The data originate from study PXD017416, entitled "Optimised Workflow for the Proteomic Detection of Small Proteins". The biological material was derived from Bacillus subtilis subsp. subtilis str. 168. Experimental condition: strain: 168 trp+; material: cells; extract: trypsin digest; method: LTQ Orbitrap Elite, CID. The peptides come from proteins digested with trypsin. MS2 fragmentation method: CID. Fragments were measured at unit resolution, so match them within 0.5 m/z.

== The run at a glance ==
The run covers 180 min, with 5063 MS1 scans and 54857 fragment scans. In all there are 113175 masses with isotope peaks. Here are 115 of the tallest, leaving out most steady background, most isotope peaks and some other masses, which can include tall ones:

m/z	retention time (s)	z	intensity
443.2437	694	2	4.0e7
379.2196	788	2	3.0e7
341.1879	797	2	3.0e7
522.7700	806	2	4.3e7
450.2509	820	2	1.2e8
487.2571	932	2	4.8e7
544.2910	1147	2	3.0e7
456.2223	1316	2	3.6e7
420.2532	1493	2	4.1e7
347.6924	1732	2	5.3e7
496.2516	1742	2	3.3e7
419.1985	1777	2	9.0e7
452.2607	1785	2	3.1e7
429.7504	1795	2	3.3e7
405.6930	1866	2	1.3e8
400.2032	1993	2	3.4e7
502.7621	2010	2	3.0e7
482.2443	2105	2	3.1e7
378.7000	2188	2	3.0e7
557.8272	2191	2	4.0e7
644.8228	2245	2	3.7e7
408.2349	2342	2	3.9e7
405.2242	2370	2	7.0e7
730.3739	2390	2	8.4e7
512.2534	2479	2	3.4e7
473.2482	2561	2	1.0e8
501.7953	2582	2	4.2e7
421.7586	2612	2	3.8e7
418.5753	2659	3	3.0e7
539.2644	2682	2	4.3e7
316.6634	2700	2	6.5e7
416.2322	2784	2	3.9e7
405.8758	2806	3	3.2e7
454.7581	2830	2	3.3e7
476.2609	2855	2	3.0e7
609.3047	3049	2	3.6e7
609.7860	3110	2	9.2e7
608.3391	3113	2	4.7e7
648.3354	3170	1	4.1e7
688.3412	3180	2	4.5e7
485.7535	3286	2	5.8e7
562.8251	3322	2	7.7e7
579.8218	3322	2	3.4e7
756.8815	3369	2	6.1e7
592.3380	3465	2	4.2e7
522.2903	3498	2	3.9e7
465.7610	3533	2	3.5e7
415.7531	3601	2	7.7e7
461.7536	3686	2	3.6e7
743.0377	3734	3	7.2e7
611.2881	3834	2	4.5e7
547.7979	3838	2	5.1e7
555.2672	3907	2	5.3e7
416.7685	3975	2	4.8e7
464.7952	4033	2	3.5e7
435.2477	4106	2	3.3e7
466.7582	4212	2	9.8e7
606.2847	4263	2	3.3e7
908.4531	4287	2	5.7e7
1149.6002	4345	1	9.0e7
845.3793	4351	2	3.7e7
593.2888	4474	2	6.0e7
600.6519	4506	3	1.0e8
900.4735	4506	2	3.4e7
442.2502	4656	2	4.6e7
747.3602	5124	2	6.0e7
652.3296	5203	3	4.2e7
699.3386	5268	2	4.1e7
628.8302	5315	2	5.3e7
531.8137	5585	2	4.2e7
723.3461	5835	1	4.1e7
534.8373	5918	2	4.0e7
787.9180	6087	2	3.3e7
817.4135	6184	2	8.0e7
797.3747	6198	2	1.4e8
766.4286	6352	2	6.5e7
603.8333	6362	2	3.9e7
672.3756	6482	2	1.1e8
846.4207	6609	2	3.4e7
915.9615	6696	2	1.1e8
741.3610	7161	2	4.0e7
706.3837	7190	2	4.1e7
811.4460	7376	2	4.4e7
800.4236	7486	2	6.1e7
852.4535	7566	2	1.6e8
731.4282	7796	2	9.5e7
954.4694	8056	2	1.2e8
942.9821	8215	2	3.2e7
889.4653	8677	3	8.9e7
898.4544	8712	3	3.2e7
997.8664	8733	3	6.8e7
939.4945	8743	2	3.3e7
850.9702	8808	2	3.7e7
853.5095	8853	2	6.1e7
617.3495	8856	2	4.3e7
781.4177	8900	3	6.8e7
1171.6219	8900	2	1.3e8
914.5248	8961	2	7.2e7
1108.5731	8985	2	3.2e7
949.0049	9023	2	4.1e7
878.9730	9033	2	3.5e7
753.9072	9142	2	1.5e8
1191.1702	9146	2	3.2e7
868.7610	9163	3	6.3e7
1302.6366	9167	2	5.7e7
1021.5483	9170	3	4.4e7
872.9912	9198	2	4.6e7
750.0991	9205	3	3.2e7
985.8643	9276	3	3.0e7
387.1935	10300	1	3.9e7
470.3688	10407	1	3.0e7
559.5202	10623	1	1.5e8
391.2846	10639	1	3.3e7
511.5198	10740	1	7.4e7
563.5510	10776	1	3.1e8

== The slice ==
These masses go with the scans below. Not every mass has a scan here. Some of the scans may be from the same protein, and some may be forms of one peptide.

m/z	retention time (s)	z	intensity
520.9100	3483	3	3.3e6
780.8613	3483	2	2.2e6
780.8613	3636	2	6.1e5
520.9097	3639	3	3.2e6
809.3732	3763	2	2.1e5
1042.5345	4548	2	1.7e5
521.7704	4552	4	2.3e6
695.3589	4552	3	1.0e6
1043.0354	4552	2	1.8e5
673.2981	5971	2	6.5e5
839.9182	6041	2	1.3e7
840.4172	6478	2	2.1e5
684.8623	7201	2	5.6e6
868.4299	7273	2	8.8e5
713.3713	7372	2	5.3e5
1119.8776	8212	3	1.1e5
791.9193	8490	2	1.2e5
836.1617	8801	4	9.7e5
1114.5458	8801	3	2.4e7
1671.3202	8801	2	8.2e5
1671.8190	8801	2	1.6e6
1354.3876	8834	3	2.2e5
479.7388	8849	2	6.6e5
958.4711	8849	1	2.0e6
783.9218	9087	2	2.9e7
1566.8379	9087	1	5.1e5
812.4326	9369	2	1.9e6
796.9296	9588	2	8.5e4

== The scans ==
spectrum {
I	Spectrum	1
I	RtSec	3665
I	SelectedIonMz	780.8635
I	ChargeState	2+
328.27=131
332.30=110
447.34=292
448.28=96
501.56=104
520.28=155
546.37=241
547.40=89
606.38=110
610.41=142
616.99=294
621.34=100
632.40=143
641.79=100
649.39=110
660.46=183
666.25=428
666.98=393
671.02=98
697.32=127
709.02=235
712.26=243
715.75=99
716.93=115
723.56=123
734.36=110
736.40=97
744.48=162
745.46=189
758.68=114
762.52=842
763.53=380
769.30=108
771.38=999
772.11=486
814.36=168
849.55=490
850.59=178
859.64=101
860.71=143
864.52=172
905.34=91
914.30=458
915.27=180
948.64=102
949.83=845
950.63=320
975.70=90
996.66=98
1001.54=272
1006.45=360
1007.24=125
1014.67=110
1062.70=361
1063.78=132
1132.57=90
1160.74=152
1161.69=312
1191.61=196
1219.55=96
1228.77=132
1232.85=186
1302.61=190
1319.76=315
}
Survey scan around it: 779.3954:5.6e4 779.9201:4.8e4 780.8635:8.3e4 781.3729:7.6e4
Leading candidate: DILSMHC(cam)SANVGEK (90%)
Annotation: 546.37 y5, 864.52 y8, 1001.54 y9, 501.56 y9²⁺, 1132.57 y10, 1219.55 y11, 610.41 y11²⁺, 666.98 y12²⁺, 723.56 y13²⁺, 697.32 b6, 1228.77 b11, 771.38 precursor-H2O²⁺, 547.40 y5+i

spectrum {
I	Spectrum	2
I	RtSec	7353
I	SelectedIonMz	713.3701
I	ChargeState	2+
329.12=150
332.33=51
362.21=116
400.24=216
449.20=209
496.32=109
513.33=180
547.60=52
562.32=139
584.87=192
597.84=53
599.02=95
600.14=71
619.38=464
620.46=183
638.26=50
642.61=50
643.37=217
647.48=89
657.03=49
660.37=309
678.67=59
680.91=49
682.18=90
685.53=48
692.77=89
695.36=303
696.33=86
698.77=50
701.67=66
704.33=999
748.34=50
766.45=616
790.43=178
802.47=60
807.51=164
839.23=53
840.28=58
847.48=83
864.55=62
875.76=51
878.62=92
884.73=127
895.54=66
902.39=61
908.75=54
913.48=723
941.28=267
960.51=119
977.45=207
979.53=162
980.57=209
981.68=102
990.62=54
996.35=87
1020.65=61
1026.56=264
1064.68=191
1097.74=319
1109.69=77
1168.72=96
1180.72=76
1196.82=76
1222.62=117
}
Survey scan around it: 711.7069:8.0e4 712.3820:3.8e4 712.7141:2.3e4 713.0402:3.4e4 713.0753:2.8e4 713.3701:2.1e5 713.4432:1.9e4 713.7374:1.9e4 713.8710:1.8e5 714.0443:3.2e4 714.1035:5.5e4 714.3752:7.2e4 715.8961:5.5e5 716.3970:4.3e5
Leading candidate: (cam)-GDVALFFGLSGTGK (70%) / another sequence or form (30%)
Annotation: 362.21 y4, 449.20 y5, 562.32 y6, 619.38 y7, 766.45 y8, 913.48 y9, 1026.56 y10, 1097.74 y11, 1196.82 y12, 599.02 y12²⁺, 329.12 b3, 400.24 b4, 513.33 b5, 660.37 b6, 807.51 b7, 864.55 b8, 977.45 b9, 1064.68 b10, 1222.62 b12, 748.34 y8-H2O, 895.54 y9-H2O, 647.48 y13-H2O²⁺, 496.32 b5-NH3, 643.37 b6-NH3, 704.33 precursor-H2O²⁺, 620.46 y7+i

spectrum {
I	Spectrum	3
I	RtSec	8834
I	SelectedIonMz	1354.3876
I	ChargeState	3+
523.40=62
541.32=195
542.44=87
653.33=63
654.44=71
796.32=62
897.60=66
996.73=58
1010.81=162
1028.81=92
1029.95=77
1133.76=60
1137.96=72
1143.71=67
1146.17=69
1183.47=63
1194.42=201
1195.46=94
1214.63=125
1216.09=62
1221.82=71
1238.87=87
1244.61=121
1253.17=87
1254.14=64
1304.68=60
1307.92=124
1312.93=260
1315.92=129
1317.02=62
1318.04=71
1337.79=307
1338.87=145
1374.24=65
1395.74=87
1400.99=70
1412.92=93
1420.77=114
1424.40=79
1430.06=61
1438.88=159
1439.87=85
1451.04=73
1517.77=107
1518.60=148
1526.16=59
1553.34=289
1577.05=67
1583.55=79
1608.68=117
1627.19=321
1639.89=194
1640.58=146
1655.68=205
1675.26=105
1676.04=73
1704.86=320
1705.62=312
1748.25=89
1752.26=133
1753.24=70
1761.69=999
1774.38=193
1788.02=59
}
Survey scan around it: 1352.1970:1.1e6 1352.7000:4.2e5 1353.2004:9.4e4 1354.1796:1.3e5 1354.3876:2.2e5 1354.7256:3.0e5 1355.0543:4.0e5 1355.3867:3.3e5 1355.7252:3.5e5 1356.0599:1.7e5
Leading candidate: AAYPIHMINNIVTPSMAGHPSAIVFLTADAFGVLPPISK (90%)
Annotation: 541.32 y5, 654.44 y6, 1028.81 y10, 1143.71 y11, 1214.63 y12, 1315.92 y13, 1675.26 y16, 1788.02 y17, 1526.16 y30²⁺, 1253.17 y36³⁺, 653.33 b6, 897.60 b8, 1238.87 b11, 1337.79 b12, 1438.88 b13, 1137.96 b22²⁺, 1194.42 b23²⁺, 1424.40 b27²⁺, 523.40 y5-H2O, 1221.82 b11-NH3, 1420.77 b13-H2O, 1451.04 b28-H2O²⁺, 1752.26 b34-H2O²⁺, 1517.77 b29²⁺ or b14-H2O, 1704.86 y33²⁺ or b33²⁺, 542.44 y5+i, 1029.95 y10+i, 1317.02 y13+i, 1338.87 b12+i, 1439.87 b13+i

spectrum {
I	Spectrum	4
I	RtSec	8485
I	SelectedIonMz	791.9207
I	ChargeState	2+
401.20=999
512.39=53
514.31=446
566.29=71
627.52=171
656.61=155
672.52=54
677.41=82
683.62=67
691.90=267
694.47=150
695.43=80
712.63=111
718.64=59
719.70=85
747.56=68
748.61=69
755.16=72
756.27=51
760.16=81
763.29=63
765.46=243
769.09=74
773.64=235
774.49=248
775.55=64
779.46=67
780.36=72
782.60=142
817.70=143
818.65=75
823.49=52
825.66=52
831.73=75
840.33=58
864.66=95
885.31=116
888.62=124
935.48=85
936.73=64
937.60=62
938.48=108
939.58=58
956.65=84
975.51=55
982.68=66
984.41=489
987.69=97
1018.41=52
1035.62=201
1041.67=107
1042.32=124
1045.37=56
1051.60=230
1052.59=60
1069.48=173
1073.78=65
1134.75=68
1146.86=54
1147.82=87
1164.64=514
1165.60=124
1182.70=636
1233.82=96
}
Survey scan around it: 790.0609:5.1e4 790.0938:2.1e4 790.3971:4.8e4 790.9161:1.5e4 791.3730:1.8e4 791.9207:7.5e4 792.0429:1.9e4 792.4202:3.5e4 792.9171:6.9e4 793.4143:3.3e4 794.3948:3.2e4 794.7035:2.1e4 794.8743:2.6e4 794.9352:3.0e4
Leading candidate: SIFSIM(ox)NFLLPER (99%)
Annotation: 401.20 y3, 514.31 y4, 627.52 y5, 774.49 y6, 888.62 y7, 1035.62 y8, 691.90 y11²⁺, 748.61 y12²⁺, 956.65 b8, 1069.48 b9, 1182.70 b10, 677.41 b6-H2O, 938.48 b8-H2O, 1051.60 b9-H2O, 1164.64 b10-H2O, 775.55 y6+i

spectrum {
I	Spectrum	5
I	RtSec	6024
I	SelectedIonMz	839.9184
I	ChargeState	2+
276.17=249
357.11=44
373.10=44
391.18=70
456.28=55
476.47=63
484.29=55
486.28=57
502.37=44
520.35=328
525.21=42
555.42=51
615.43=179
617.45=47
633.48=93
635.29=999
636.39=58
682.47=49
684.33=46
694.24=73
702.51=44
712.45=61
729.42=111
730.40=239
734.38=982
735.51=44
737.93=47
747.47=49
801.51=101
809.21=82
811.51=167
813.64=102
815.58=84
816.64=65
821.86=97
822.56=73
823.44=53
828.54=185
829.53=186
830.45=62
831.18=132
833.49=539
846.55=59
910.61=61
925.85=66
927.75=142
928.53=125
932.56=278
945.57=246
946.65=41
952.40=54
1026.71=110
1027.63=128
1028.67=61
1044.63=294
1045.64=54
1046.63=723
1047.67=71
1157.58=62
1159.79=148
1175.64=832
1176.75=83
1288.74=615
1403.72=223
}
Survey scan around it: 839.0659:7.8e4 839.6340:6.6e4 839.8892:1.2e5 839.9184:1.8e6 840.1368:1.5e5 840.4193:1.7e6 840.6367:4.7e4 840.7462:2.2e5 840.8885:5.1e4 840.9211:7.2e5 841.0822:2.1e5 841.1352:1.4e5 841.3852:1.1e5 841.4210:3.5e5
Leading candidate: FGSVLENVVVDEDTR (99%)
Annotation: 276.17 y2, 520.35 y4, 635.29 y5, 734.38 y6, 833.49 y7, 932.56 y8, 1046.63 y9, 1175.64 y10, 1288.74 y11, 737.93 y13²⁺, 633.48 b6, 747.47 b7, 846.55 b8, 945.57 b9, 1044.63 b10, 1159.79 b11, 1403.72 b13, 502.37 y4-H2O, 617.45 y5-H2O, 1157.58 y10-H2O, 486.28 b5-H2O, 615.43 b6-H2O, 729.42 b7-H2O, 730.40 b7-NH3, 828.54 b8-H2O, 829.53 b8-NH3, 1026.71 b10-H2O, 1027.63 b10-NH3, 476.47 a5, 831.18 precursor-H2O²⁺, 636.39 y5+i, 735.51 y6+i, 830.45 b8-NH3+i, 946.65 b9+i, 1045.64 b10+i, 1047.67 y9+i, 1176.75 y10+i

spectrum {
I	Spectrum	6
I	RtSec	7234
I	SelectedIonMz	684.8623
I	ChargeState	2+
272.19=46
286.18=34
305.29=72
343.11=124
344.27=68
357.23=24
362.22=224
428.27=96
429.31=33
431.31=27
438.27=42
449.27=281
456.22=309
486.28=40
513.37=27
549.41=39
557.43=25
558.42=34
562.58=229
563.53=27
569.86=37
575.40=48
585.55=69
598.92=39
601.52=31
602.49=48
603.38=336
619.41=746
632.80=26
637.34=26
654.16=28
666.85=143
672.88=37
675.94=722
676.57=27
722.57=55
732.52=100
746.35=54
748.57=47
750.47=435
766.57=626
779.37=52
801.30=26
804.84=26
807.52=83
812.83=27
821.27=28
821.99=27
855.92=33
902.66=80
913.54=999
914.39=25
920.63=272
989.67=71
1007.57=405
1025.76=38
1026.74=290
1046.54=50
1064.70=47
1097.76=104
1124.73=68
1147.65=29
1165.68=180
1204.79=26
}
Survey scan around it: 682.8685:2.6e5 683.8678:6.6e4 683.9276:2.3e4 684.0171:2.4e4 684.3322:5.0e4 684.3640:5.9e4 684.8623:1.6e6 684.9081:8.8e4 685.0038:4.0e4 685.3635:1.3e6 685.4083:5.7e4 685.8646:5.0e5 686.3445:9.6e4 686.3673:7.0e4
Leading candidate: GDVALFFGLSGTGK (99%)
Annotation: 305.29 y3, 362.22 y4, 449.27 y5, 562.58 y6, 619.41 y7, 766.57 y8, 913.54 y9, 1026.74 y10, 1097.76 y11, 549.41 y11²⁺, 272.19 b3, 343.11 b4, 456.22 b5, 603.38 b6, 750.47 b7, 807.52 b8, 920.63 b9, 1007.57 b10, 1064.70 b11, 1165.68 b12, 431.31 y5-H2O, 601.52 y7-H2O, 602.49 y7-NH3, 748.57 y8-H2O, 438.27 b5-H2O, 732.52 b7-H2O, 902.66 b9-H2O, 989.67 b10-H2O, 1046.54 b11-H2O, 1147.65 b12-H2O, 1204.79 b13-H2O, 428.27 a5, 575.40 a6, 675.94 precursor-H2O²⁺, 563.53 y6+i, 914.39 y9+i

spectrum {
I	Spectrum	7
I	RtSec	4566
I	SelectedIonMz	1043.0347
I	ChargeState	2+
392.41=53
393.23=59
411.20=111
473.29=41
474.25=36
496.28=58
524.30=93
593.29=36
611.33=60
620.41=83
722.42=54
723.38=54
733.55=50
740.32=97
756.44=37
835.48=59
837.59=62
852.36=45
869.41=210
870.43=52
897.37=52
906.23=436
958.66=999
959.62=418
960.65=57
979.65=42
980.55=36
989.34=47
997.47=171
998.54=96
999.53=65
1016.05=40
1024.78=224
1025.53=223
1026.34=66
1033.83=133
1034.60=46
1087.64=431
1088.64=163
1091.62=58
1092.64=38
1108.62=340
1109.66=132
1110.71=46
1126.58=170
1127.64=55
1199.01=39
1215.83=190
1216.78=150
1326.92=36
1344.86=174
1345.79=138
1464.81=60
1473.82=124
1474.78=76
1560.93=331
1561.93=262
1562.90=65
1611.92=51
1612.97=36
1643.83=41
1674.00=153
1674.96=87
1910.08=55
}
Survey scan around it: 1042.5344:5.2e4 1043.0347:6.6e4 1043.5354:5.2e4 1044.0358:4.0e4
Leading candidate: C(cam)IHLSEEKEPQIFNAIR as its M+1 isotope (99%)
Annotation: 473.29 y4, 620.41 y5, 733.55 y6, 958.66 y8, 1087.64 y9, 1215.83 y10, 1344.86 y11, 1473.82 y12, 1560.93 y13, 1674.00 y14, 837.59 y14²⁺, 906.23 y15²⁺, 411.20 b3, 524.30 b4, 611.33 b5, 740.32 b6, 869.41 b7, 997.47 b8, 1126.58 b9, 1464.81 b12, 1611.92 b13, 1910.08 b16, 1326.92 y11-H2O, 393.23 b3-H2O, 593.29 b5-H2O, 722.42 b6-H2O, 723.38 b6-NH3, 852.36 b7-NH3, 979.65 b8-H2O, 1108.62 b9-H2O, 496.28 a4, 1033.83 precursor-H2O²⁺, 870.43 b7+i, 959.62 y8+i, 998.54 b8+i, 1088.64 y9+i, 1109.66 b9-H2O+i, 1127.64 b9+i, 1216.78 y10+i, 1345.79 y11+i, 1474.78 y12+i, 1561.93 y13+i, 1612.97 b13+i, 1674.96 y14+i

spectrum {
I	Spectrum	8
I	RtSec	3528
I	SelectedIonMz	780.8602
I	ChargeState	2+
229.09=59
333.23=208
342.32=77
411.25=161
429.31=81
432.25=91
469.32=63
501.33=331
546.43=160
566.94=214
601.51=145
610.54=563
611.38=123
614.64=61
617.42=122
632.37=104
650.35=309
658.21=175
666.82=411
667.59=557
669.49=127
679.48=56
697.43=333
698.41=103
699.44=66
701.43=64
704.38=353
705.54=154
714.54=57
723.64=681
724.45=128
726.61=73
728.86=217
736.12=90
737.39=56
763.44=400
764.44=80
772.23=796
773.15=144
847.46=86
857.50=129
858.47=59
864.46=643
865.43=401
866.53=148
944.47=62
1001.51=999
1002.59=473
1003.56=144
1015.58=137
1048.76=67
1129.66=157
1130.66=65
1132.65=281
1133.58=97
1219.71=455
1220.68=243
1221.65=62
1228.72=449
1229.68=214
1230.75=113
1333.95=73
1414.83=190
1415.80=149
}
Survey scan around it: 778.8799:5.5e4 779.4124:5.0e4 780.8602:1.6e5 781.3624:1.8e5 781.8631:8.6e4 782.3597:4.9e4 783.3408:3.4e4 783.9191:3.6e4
The same precursor as scan 1, but 2 min earlier. Shared peaks include that scan's y8, y9, y9²⁺, y10, y11, y11²⁺, y12²⁺ and y13²⁺.
Leading candidate: DILSMHC(cam)SANVGEK (99%)
Annotation: 333.23 y3, 432.25 y4, 546.43 y5, 617.42 y6, 704.38 y7, 864.46 y8, 1001.51 y9, 501.33 y9²⁺, 1132.65 y10, 566.94 y10²⁺, 1219.71 y11, 610.54 y11²⁺, 666.82 y12²⁺, 723.64 y13²⁺, 229.09 b2, 342.32 b3, 429.31 b4, 697.43 b6, 857.50 b7, 944.47 b8, 1015.58 b9, 1129.66 b10, 1228.72 b11, 1414.83 b13, 847.46 y8-NH3, 601.51 y11-H2O²⁺, 714.54 y13-H2O²⁺, 411.25 b4-H2O, 679.48 b6-H2O, 669.49 a6, 772.23 precursor-H2O²⁺, 698.41 b6+i, 705.54 y7+i, 858.47 b7+i, 865.43 y8+i, 1002.59 y9+i, 1130.66 b10+i, 1133.58 y10+i, 1220.68 y11+i, 1229.68 b11+i, 1415.80 b13+i

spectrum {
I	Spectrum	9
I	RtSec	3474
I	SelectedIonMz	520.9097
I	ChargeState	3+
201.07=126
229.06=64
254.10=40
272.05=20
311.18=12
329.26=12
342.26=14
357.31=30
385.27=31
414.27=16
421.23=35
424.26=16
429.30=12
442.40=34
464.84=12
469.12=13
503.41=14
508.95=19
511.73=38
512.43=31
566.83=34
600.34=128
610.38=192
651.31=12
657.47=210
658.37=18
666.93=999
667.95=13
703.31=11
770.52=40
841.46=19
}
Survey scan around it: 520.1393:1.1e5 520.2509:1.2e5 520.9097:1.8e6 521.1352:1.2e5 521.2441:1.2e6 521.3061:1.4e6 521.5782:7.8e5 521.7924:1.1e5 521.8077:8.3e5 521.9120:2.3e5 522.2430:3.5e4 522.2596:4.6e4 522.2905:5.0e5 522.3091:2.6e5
The same neutral mass as scan 8, at another charge. Recurring here: scan 8's b2, y10²⁺, y11²⁺ and y12²⁺.
Leading candidate: DILSMHC(cam)SANVGEK (60%) / another sequence or form (40%)
Annotation: 566.83 y10²⁺, 610.38 y11²⁺, 666.93 y12²⁺, 229.06 b2, 600.34 y6-NH3, 201.07 a2

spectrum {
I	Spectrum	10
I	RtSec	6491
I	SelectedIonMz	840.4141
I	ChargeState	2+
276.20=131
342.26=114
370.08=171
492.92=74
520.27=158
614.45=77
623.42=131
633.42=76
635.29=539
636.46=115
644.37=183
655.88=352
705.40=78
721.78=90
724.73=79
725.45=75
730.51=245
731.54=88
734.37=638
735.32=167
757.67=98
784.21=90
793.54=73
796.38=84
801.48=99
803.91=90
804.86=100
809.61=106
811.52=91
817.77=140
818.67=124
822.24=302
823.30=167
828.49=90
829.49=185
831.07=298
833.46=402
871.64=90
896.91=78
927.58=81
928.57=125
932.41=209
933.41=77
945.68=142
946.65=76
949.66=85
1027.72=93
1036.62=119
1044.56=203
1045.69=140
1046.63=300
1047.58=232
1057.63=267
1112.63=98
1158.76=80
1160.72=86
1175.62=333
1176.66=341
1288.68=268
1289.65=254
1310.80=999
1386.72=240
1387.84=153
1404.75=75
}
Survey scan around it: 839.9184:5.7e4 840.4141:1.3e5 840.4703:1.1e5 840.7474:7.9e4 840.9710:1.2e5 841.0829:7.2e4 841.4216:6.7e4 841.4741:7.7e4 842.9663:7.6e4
Leading candidate: FGSVLENVVVDEDTR as its M+1 isotope (45%) / FGSVLEN(deam)VVVDEDTR (40%)
Either deamidation, or the instrument picked a heavier isotope.
Annotation (first sequence): 276.20 y2, 520.27 y4, 635.29 y5, 734.37 y6, 833.46 y7, 932.41 y8, 1046.63 y9, 1175.62 y10, 633.42 b6, 945.68 b9, 1044.56 b10, 828.49 b8-H2O, 829.49 b8-NH3, 927.58 b9-H2O, 928.57 b9-NH3, 1386.72 b13-NH3, 1288.68 y11 or b12, 831.07 precursor-H2O²⁺, 636.46 y5+i, 735.32 y6+i, 933.41 y8+i, 946.65 b9+i, 1045.69 b10+i, 1047.58 y9+i

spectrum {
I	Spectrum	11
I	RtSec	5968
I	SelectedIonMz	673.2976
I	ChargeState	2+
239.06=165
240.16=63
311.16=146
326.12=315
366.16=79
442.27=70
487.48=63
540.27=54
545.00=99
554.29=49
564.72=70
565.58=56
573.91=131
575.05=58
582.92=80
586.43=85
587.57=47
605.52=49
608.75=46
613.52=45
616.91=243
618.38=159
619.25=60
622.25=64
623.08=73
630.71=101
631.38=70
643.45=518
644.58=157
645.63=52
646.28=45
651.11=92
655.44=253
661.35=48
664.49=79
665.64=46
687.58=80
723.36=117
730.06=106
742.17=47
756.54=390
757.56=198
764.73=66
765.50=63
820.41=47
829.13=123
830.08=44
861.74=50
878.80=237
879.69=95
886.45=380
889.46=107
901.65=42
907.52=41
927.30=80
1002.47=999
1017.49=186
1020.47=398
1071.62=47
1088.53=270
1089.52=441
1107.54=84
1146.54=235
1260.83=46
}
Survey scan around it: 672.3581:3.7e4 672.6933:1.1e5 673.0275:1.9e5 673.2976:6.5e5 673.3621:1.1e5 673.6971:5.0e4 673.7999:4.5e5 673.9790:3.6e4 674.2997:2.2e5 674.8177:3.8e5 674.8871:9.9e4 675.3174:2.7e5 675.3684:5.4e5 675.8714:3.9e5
Leading candidate: EQAMYHFLSGY (99%)
Annotation: 239.06 y2, 326.12 y3, 586.43 y5, 723.36 y6, 886.45 y7, 1017.49 y8, 1088.53 y9, 545.00 y9²⁺, 608.75 y10²⁺, 907.52 b7, 1020.47 b8, 1107.54 b9, 311.16 b3-H2O, 442.27 b4-H2O, 889.46 b7-H2O, 1002.47 b8-H2O, 1089.52 b9-H2O, 1146.54 b10-H2O, 664.49 precursor-H2O²⁺

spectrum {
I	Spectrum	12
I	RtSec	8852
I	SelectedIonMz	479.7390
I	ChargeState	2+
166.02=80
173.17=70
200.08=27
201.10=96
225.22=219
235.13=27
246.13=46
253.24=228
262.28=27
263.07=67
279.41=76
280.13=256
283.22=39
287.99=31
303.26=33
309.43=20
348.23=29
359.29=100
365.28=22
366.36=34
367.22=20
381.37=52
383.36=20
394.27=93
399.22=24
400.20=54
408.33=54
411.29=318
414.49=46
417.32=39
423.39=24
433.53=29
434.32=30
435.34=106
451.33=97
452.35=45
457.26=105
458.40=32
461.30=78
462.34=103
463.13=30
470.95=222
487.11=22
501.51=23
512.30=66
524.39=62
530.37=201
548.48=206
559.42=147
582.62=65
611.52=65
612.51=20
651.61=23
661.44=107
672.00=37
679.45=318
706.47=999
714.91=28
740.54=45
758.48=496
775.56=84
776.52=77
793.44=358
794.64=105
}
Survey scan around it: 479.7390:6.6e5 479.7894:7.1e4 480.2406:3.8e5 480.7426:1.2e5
Leading candidate: SIFSIMNF (99%)
Annotation: 280.13 y2, 411.29 y3, 524.39 y4, 758.48 y6, 201.10 b2, 348.23 b3, 435.34 b4, 548.48 b5, 679.45 b6, 793.44 b7, 262.28 y2-H2O, 394.27 y3-NH3, 417.32 b4-H2O, 530.37 b5-H2O, 661.44 b6-H2O, 775.56 b7-H2O, 173.17 a2, 470.95 precursor-H2O²⁺

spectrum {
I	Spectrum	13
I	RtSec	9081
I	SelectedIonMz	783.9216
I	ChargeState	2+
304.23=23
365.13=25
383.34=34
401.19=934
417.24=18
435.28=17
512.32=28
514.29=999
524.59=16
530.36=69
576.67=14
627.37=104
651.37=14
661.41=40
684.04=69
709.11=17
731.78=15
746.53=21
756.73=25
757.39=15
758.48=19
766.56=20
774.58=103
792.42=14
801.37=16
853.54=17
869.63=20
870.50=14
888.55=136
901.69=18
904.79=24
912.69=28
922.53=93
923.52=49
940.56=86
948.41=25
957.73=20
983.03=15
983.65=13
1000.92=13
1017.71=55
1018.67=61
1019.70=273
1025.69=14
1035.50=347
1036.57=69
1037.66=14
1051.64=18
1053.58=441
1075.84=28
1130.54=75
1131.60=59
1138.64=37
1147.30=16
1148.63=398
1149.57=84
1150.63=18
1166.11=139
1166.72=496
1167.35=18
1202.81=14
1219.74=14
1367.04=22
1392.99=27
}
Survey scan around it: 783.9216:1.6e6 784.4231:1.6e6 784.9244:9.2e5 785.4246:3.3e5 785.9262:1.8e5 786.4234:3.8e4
Relative to scan 4, the neutral mass is about 16.00 Da lighter. Recurring here: that scan's y3, y4, y5, y6 and y7. Shifted by that mass, divided by the ion's charge: that scan's b8 to 940.56, b9 to 1053.58, b10 to 1166.72, y8 to 1019.70, y11²⁺ to 684.04.
Leading candidate: SIFSIMNFLLPER (99%)
Annotation: 304.23 y2, 401.19 y3, 514.29 y4, 627.37 y5, 774.58 y6, 888.55 y7, 1019.70 y8, 684.04 y11²⁺, 940.56 b8, 1053.58 b9, 1166.72 b10, 1392.99 b12, 383.34 y3-H2O, 530.36 b5-H2O, 661.41 b6-H2O, 922.53 b8-H2O, 1035.50 b9-H2O, 1148.63 b10-H2O, 1138.64 a10, 1149.57 b10-H2O+i

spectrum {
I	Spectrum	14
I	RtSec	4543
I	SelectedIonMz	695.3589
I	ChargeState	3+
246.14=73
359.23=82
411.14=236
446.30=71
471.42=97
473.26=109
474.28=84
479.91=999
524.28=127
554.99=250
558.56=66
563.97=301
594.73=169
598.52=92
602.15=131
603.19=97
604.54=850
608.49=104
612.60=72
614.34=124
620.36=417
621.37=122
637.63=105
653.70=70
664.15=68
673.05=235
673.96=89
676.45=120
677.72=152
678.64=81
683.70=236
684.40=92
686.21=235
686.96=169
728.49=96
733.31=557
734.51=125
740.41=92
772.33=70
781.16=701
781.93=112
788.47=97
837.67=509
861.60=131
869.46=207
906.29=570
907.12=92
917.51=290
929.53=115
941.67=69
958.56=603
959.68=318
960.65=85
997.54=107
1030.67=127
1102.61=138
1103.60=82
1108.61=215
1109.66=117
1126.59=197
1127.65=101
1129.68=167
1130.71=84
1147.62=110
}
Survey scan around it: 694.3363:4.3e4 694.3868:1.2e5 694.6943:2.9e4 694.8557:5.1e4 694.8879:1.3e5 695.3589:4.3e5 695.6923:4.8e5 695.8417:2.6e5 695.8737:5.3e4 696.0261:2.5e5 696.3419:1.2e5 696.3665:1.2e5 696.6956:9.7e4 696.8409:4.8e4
Leading candidate: C(cam)IHLSEEKEPQIFNAIR (99%)
Annotation: 359.23 y3, 473.26 y4, 620.36 y5, 733.31 y6, 861.60 y7, 958.56 y8, 479.91 y8²⁺, 608.49 y10²⁺, 673.05 y11²⁺, 781.16 y13²⁺, 837.67 y14²⁺, 906.29 y15²⁺, 604.54 y15³⁺, 411.14 b3, 524.28 b4, 740.41 b6, 869.46 b7, 997.54 b8, 1126.59 b9, 563.97 b9²⁺, 612.60 b10²⁺, 676.45 b11²⁺, 637.63 b16³⁺, 941.67 y8-NH3, 664.15 y11-H2O²⁺, 554.99 b9-H2O²⁺, 246.14 a2, 621.37 y5+i, 734.51 y6+i, 959.68 y8+i, 1127.65 b9+i

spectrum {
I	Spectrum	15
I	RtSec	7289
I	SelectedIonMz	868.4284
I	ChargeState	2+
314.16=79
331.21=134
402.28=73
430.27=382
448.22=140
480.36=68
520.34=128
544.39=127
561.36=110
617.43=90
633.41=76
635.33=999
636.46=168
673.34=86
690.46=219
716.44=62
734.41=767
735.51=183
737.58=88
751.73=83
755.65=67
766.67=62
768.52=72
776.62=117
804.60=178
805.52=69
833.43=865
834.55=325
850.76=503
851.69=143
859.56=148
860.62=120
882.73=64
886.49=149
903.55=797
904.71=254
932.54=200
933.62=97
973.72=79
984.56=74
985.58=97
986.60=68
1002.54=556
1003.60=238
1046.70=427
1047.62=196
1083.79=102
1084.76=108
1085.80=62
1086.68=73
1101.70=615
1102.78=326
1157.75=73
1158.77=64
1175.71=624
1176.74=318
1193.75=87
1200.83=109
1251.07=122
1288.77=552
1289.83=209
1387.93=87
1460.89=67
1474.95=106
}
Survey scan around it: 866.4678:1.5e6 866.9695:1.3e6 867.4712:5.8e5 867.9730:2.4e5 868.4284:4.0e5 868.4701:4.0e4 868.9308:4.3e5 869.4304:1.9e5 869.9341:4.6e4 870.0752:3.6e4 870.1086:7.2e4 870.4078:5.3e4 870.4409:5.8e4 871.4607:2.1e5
Against scan 5, this peptide measures about 57.02 Da heavier. The peaks in common include that scan's y4, y5, y6, y7, y8, y9, y10 and y11. Moved by the same mass: that scan's b6 to 690.46, b7 to 804.60, b8 to 903.55, b9 to 1002.54, b10 to 1101.70.
Leading candidate: (cam)-FGSVLENVVVDEDTR (75%) / another sequence or form (25%)
Annotation: 520.34 y4, 635.33 y5, 734.41 y6, 833.43 y7, 932.54 y8, 1046.70 y9, 1175.71 y10, 1288.77 y11, 1387.93 y12, 1474.95 y13, 766.67 y14²⁺, 448.22 b4, 561.36 b5, 690.46 b6, 804.60 b7, 903.55 b8, 1002.54 b9, 1101.70 b10, 1460.89 b13, 617.43 y5-H2O, 716.44 y6-H2O, 1157.75 y10-H2O, 331.21 b3-H2O, 430.27 b4-H2O, 544.39 b5-NH3, 886.49 b8-NH3, 984.56 b9-H2O, 985.58 b9-NH3, 859.56 precursor-H2O²⁺, 636.46 y5+i, 735.51 y6+i, 805.52 b7+i, 834.55 y7+i, 904.71 b8+i, 933.62 y8+i, 986.60 b9-NH3+i, 1003.60 b9+i, 1047.62 y9+i, 1102.78 b10+i, 1158.77 y10-H2O+i, 1176.74 y10+i, 1289.83 y11+i

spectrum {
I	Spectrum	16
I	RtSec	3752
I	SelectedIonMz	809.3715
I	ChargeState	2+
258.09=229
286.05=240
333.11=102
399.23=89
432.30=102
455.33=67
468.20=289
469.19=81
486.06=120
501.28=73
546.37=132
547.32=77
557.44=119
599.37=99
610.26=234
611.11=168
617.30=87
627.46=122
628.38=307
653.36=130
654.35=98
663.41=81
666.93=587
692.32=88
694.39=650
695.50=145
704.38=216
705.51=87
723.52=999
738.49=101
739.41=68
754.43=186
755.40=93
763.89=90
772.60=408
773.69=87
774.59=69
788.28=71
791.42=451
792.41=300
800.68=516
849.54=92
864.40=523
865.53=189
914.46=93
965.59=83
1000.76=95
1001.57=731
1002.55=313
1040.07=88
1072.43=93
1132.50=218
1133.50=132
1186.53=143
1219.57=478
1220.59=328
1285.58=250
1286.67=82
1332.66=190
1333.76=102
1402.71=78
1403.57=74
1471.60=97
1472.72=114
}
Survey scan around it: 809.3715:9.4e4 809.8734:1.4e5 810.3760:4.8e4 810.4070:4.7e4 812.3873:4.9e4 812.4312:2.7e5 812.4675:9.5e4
Against scan 1, this peptide measures about 57.02 Da heavier. Shared peaks include that scan's y5, y8, y9, y10, y11, y11²⁺, y12²⁺ and y13²⁺. Shifted by that mass: that scan's b6 to 754.43, b11 to 1285.58.
Leading candidate: (cam)-DILSMHC(cam)SANVGEK (85%) / another sequence or form (15%)
Annotation: 333.11 y3, 432.30 y4, 546.37 y5, 704.38 y7, 864.40 y8, 1001.57 y9, 1132.50 y10, 1219.57 y11, 610.26 y11²⁺, 1332.66 y12, 666.93 y12²⁺, 723.52 y13²⁺, 286.05 b2, 399.23 b3, 754.43 b6, 914.46 b7, 1072.43 b9, 1186.53 b10, 1285.58 b11, 1471.60 b13, 468.20 b4-H2O, 258.09 a2 or y2-H2O, 599.37 y6-H2O or b5-H2O, 617.30 b5 or y6, 800.68 precursor-H2O²⁺, 469.19 b4-H2O+i, 705.51 y7+i, 755.40 b6+i, 865.53 y8+i, 1002.55 y9+i, 1133.50 y10+i, 1220.59 y11+i, 1286.67 b11+i, 1333.76 y12+i

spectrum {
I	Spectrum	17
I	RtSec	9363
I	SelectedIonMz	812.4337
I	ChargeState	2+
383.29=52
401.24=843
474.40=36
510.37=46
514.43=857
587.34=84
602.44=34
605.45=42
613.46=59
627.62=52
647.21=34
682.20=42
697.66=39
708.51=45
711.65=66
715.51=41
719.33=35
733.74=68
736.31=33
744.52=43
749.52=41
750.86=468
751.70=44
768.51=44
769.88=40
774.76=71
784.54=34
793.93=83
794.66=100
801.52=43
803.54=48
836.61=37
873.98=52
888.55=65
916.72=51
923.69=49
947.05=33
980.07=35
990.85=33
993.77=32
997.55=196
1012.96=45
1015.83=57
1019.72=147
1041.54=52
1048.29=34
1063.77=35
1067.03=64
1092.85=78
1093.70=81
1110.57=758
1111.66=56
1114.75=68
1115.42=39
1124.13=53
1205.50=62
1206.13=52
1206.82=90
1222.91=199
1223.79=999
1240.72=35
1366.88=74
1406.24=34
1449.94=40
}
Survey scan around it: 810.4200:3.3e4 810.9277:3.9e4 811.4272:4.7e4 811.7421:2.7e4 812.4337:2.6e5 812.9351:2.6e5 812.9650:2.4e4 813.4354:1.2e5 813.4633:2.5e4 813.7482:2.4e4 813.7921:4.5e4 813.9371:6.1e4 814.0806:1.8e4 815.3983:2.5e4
Compared with scan 13, this peptide measures about 57.02 Da heavier. Recurring here: that scan's y3, y4, y5, y7 and y8. Moved by the same mass: that scan's b8 to 997.55, b9 to 1110.57, b10 to 1223.79, b12 to 1449.94.
Leading candidate: (cam)-SIFSIMNFLLPER (70%) / another sequence or form (30%)
Annotation: 401.24 y3, 514.43 y4, 627.62 y5, 888.55 y7, 1019.72 y8, 1366.88 y11, 605.45 b5, 997.55 b8, 1110.57 b9, 1223.79 b10, 1449.94 b12, 383.29 y3-H2O, 1114.75 y9-H2O, 474.40 b4-H2O, 587.34 b5-H2O, 1093.70 b9-NH3, 1206.82 b10-NH3, 708.51 a6, 803.54 precursor-H2O²⁺, 1111.66 b9+i

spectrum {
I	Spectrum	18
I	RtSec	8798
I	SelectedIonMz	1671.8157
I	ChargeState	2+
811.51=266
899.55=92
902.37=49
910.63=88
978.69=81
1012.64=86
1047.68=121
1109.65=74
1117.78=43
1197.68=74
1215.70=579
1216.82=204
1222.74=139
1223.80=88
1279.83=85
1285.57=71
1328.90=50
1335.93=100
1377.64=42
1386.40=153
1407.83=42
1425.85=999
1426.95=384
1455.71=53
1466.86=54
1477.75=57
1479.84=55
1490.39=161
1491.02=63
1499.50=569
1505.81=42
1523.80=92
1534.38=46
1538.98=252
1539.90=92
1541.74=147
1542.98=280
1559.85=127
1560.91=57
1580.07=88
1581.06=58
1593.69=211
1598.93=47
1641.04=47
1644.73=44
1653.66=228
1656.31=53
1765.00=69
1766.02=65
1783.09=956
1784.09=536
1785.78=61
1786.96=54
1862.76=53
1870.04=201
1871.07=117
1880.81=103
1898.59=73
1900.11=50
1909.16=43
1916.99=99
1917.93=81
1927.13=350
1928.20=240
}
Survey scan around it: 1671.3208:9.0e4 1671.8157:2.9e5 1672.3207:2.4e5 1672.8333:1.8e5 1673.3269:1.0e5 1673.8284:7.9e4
Leading candidate: GVTSPETTFSTC(cam)FGSPFLPLPAHVYAEMLGK as its M+1 isotope (99%)
Annotation: 811.51 y7, 910.63 y8, 1047.68 y9, 1215.70 y11, 1328.90 y12, 1425.85 y13, 1538.98 y14, 1783.09 y16, 1870.04 y17, 1927.13 y18, 1117.78 y20²⁺, 1335.93 y24²⁺, 1386.40 y25²⁺, 1499.50 y27²⁺, 1542.98 y28²⁺, 1593.69 y29²⁺, 1559.85 b15, 1916.99 b18, 1197.68 y11-H2O, 1407.83 y13-H2O, 1765.00 y16-H2O, 1909.16 y18-H2O, 1490.39 y27-H2O²⁺, 1455.71 b14-NH3, 1541.74 b15-H2O, 1785.78 b17-H2O, 1216.82 y11+i, 1426.95 y13+i, 1539.90 y14+i, 1560.91 b15+i, 1784.09 y16+i, 1786.96 b17-H2O+i, 1871.07 y17+i, 1917.93 b18+i, 1928.20 y18+i

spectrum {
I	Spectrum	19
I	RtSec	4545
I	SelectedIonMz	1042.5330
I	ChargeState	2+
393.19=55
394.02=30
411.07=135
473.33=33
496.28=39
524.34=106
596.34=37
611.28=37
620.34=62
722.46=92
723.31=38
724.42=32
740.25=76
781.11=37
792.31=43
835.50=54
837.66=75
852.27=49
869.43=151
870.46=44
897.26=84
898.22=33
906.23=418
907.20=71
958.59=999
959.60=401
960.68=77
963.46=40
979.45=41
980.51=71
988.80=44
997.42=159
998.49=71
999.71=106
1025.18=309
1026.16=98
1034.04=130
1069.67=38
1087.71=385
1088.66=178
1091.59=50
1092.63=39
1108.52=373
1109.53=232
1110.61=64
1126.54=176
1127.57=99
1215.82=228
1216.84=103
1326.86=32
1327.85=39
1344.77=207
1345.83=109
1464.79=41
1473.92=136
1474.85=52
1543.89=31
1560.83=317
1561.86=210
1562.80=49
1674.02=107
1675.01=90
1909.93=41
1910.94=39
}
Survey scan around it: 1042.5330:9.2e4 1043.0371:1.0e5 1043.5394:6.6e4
Same neutral mass as scan 14, at another charge and at about the same time. The peaks in common include scan 14's b8, b9, y4, y5, y8, y13²⁺, y14²⁺ and y15²⁺.
Leading candidate: C(cam)IHLSEEKEPQIFNAIR (99%)
Annotation: 473.33 y4, 620.34 y5, 958.59 y8, 1087.71 y9, 1215.82 y10, 1344.77 y11, 1473.92 y12, 1560.83 y13, 781.11 y13²⁺, 1674.02 y14, 837.66 y14²⁺, 906.23 y15²⁺, 411.07 b3, 524.34 b4, 611.28 b5, 740.25 b6, 869.43 b7, 997.42 b8, 1126.54 b9, 1464.79 b12, 1909.93 b16, 1069.67 y9-H2O, 1326.86 y11-H2O, 1327.85 y11-NH3, 1543.89 y13-NH3, 897.26 y15-H2O²⁺, 393.19 b3-H2O, 722.46 b6-H2O, 979.45 b8-H2O, 980.51 b8-NH3, 1108.52 b9-H2O, 496.28 a4, 723.31 b6-H2O+i, 870.46 b7+i, 959.60 y8+i, 998.49 b8+i, 1088.66 y9+i, 1127.57 b9+i, 1216.84 y10+i, 1345.83 y11+i, 1474.85 y12+i, 1561.86 y13+i, 1675.01 y14+i, 1910.94 b16+i

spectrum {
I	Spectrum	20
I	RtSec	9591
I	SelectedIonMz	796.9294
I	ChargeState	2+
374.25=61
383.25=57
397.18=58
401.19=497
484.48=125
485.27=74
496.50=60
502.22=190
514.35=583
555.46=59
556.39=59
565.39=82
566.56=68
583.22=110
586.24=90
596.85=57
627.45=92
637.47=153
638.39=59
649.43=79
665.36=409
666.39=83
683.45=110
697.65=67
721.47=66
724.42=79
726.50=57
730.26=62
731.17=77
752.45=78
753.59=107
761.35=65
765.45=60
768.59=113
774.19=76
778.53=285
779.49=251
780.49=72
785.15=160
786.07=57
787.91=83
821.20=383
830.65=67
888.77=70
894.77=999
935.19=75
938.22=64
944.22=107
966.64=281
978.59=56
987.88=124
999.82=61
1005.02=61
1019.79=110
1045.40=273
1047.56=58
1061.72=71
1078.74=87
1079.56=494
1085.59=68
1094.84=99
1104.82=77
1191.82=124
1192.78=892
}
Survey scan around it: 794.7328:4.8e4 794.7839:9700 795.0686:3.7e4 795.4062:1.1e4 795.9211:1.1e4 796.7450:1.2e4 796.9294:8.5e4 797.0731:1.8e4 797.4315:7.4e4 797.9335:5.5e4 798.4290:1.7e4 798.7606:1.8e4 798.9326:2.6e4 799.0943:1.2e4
Compared with scan 13, the neutral mass is about 26.02 Da heavier. Recurring here: that scan's y3, y4, y5 and y8. Moved by the same mass: that scan's b8 to 966.64, b9 to 1079.56, b10 to 1192.78.
Leading candidate: (+26)-SIFSIMNFLLPER (90%)
Annotation: 401.19 y3, 514.35 y4, 627.45 y5, 1019.79 y8, 374.25 b3, 966.64 b8, 1079.56 b9, 1192.78 b10, 383.25 y3-H2O, 556.39 b5-H2O, 1061.72 b9-H2O, 787.91 precursor-H2O²⁺

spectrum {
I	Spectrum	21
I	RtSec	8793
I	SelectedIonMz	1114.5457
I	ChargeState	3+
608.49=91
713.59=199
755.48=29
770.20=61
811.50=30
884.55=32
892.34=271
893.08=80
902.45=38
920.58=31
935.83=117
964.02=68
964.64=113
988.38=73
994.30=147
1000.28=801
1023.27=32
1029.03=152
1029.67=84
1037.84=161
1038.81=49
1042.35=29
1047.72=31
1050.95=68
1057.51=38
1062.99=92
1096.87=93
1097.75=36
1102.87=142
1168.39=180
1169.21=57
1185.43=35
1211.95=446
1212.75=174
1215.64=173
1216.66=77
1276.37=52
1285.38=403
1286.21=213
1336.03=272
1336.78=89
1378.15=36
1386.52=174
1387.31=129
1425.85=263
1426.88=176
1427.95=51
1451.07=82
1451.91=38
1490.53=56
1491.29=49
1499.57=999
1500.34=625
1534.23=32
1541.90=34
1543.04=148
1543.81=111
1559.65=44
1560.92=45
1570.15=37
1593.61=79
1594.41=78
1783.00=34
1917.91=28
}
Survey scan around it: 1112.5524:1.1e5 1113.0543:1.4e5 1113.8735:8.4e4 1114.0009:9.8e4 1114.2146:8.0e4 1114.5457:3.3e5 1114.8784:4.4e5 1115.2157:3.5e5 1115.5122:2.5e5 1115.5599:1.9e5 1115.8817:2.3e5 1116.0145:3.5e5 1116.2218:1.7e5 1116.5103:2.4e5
Leading candidate: GVTSPETTFSTC(cam)FGSPFLPLPAHVYAEMLGK (99%)
Annotation: 811.50 y7, 1047.72 y9, 1215.64 y11, 608.49 y11²⁺, 1425.85 y13, 713.59 y13²⁺, 770.20 y14²⁺, 1783.00 y16, 935.83 y17²⁺, 964.02 y18²⁺, 1037.84 y19²⁺, 1168.39 y21²⁺, 1211.95 y22²⁺, 1285.38 y23²⁺, 1336.03 y24²⁺, 1386.52 y25²⁺, 1451.07 y26²⁺, 1499.57 y27²⁺, 1000.28 y27³⁺, 1543.04 y28²⁺, 1593.61 y29²⁺, 920.58 b9, 1559.65 b15, 755.48 b8-H2O, 1560.92 b29-H2O²⁺, 1426.88 y13+i

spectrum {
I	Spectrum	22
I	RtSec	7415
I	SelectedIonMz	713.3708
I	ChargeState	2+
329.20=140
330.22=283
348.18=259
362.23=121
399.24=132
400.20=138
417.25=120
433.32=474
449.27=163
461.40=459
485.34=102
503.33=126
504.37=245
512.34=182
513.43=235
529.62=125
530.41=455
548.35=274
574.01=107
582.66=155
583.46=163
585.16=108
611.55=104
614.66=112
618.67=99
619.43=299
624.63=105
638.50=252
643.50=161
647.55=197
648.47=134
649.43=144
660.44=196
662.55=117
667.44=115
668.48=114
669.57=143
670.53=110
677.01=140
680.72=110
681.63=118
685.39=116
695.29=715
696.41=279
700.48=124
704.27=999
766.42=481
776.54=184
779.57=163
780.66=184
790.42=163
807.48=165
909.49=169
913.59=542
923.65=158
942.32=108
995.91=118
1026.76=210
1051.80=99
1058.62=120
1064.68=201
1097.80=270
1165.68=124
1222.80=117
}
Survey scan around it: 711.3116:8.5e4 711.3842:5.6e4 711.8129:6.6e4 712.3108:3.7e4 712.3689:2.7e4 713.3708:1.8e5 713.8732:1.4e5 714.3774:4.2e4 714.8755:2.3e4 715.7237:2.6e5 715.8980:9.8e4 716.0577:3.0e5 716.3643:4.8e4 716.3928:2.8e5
Relative to scan 6, this peptide measures about 57.02 Da heavier. Recurring here: scan 6's y4, y5, y7, y8, y9, y10 and y11. Moved by the same mass: scan 6's b3 to 329.20, b4 to 400.20, b5 to 513.43, b6 to 660.44, b7 to 807.48.
Leading candidate: (cam)-GDVALFFGLSGTGK (70%) / another sequence or form (30%)
Annotation: 362.23 y4, 449.27 y5, 619.43 y7, 766.42 y8, 913.59 y9, 1026.76 y10, 1097.80 y11, 329.20 b3, 400.20 b4, 513.43 b5, 660.44 b6, 807.48 b7, 1064.68 b10, 1222.80 b12, 485.34 a5, 704.27 precursor-H2O²⁺

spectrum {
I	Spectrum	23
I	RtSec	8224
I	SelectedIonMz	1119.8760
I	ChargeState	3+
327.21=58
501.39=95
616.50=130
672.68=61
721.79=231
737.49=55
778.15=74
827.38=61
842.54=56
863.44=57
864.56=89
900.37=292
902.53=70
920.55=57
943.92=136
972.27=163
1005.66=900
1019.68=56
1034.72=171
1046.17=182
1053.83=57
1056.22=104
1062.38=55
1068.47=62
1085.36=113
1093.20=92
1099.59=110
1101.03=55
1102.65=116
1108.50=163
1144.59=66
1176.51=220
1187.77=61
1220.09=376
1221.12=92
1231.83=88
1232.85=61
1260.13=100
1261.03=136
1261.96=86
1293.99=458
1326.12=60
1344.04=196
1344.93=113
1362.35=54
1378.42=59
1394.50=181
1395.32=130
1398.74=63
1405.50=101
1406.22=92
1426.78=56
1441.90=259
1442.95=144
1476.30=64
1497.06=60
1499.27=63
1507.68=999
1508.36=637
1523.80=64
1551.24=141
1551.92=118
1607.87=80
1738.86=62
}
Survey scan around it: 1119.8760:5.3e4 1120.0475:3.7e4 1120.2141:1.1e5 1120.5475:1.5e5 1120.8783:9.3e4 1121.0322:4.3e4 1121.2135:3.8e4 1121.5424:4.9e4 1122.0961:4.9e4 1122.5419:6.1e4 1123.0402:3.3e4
Relative to scan 21, this peptide measures about 15.99 Da heavier. Shared peaks include scan 21's b9. Moved by the same mass, divided by the ion's charge: that scan's y7 to 827.38, y11 to 1231.83, y11²⁺ to 616.50, y13 to 1441.90, y13²⁺ to 721.79.
Leading candidate: GVTSPETTFSTC(cam)FGSPFLPLPAHVYAEM(ox)LGK (99%)
Annotation: 827.38 y7, 1231.83 y11, 616.50 y11²⁺, 1441.90 y13, 721.79 y13²⁺, 778.15 y14²⁺, 900.37 y16²⁺, 943.92 y17²⁺, 972.27 y18²⁺, 1176.51 y21²⁺, 1220.09 y22²⁺, 1344.04 y24²⁺, 1394.50 y25²⁺, 1507.68 y27²⁺, 1551.24 y28²⁺, 1101.03 y30³⁺, 920.55 b9, 1108.50 b11, 842.54 y15-H2O²⁺, 327.21 b4-H2O, 1232.85 y11+i, 1442.95 y13+i

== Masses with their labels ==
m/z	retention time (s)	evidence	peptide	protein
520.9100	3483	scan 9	DILSMHC(cam)SANVGEK (uncertain)	pckA, if the peptide is right
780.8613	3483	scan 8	DILSMHC(cam)SANVGEK	pckA
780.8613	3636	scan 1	DILSMHC(cam)SANVGEK	pckA
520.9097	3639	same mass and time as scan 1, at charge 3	DILSMHC(cam)SANVGEK	pckA
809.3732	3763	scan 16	(cam)-DILSMHC(cam)SANVGEK	pckA
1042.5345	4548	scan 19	C(cam)IHLSEEKEPQIFNAIR	pckA
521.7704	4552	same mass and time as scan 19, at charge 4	C(cam)IHLSEEKEPQIFNAIR	pckA
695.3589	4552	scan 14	C(cam)IHLSEEKEPQIFNAIR	pckA
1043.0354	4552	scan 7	C(cam)IHLSEEKEPQIFNAIR as its M+1 isotope	pckA
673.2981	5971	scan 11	EQAMYHFLSGY	pckA
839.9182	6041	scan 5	FGSVLENVVVDEDTR	pckA
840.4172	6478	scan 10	FGSVLENVVVDEDTR as its M+1 isotope (uncertain)	pckA
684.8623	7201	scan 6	GDVALFFGLSGTGK	pckA
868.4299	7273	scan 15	(cam)-FGSVLENVVVDEDTR (uncertain)	pckA, if the peptide is right
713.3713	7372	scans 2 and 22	(cam)-GDVALFFGLSGTGK (uncertain)	pckA, if the peptide is right
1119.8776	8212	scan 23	GVTSPETTFSTC(cam)FGSPFLPLPAHVYAEM(ox)LGK	pckA
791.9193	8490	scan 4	SIFSIM(ox)NFLLPER	pckA
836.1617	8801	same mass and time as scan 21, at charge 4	GVTSPETTFSTC(cam)FGSPFLPLPAHVYAEMLGK	pckA
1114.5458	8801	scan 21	GVTSPETTFSTC(cam)FGSPFLPLPAHVYAEMLGK	pckA
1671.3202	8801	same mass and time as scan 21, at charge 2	GVTSPETTFSTC(cam)FGSPFLPLPAHVYAEMLGK	pckA
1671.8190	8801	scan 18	GVTSPETTFSTC(cam)FGSPFLPLPAHVYAEMLGK as its M+1 isotope	pckA
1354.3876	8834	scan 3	AAYPIHMINNIVTPSMAGHPSAIVFLTADAFGVLPPISK	pckA
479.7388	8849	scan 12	SIFSIMNF	pckA
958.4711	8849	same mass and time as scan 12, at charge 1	SIFSIMNF	pckA
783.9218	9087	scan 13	SIFSIMNFLLPER	pckA
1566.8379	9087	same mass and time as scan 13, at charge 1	SIFSIMNFLLPER	pckA
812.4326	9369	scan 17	(cam)-SIFSIMNFLLPER (uncertain)	pckA, if the peptide is right
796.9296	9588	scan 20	(+26)-SIFSIMNFLLPER	pckA

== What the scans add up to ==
- Scans 1, 3, 4, 5, 6, 7, 8, 10, 11, 12, 13, 14, 16, 18, 19, 20, 21 and 23: 9 peptides of Phosphoenolpyruvate carboxykinase (ATP) (pckA, P54418). These scans cover residues 199-239, 274-305, 320-358, 362-372 and 382-412 of its 527 residues. Scans 2, 9, 15, 17 and 22 may belong here too.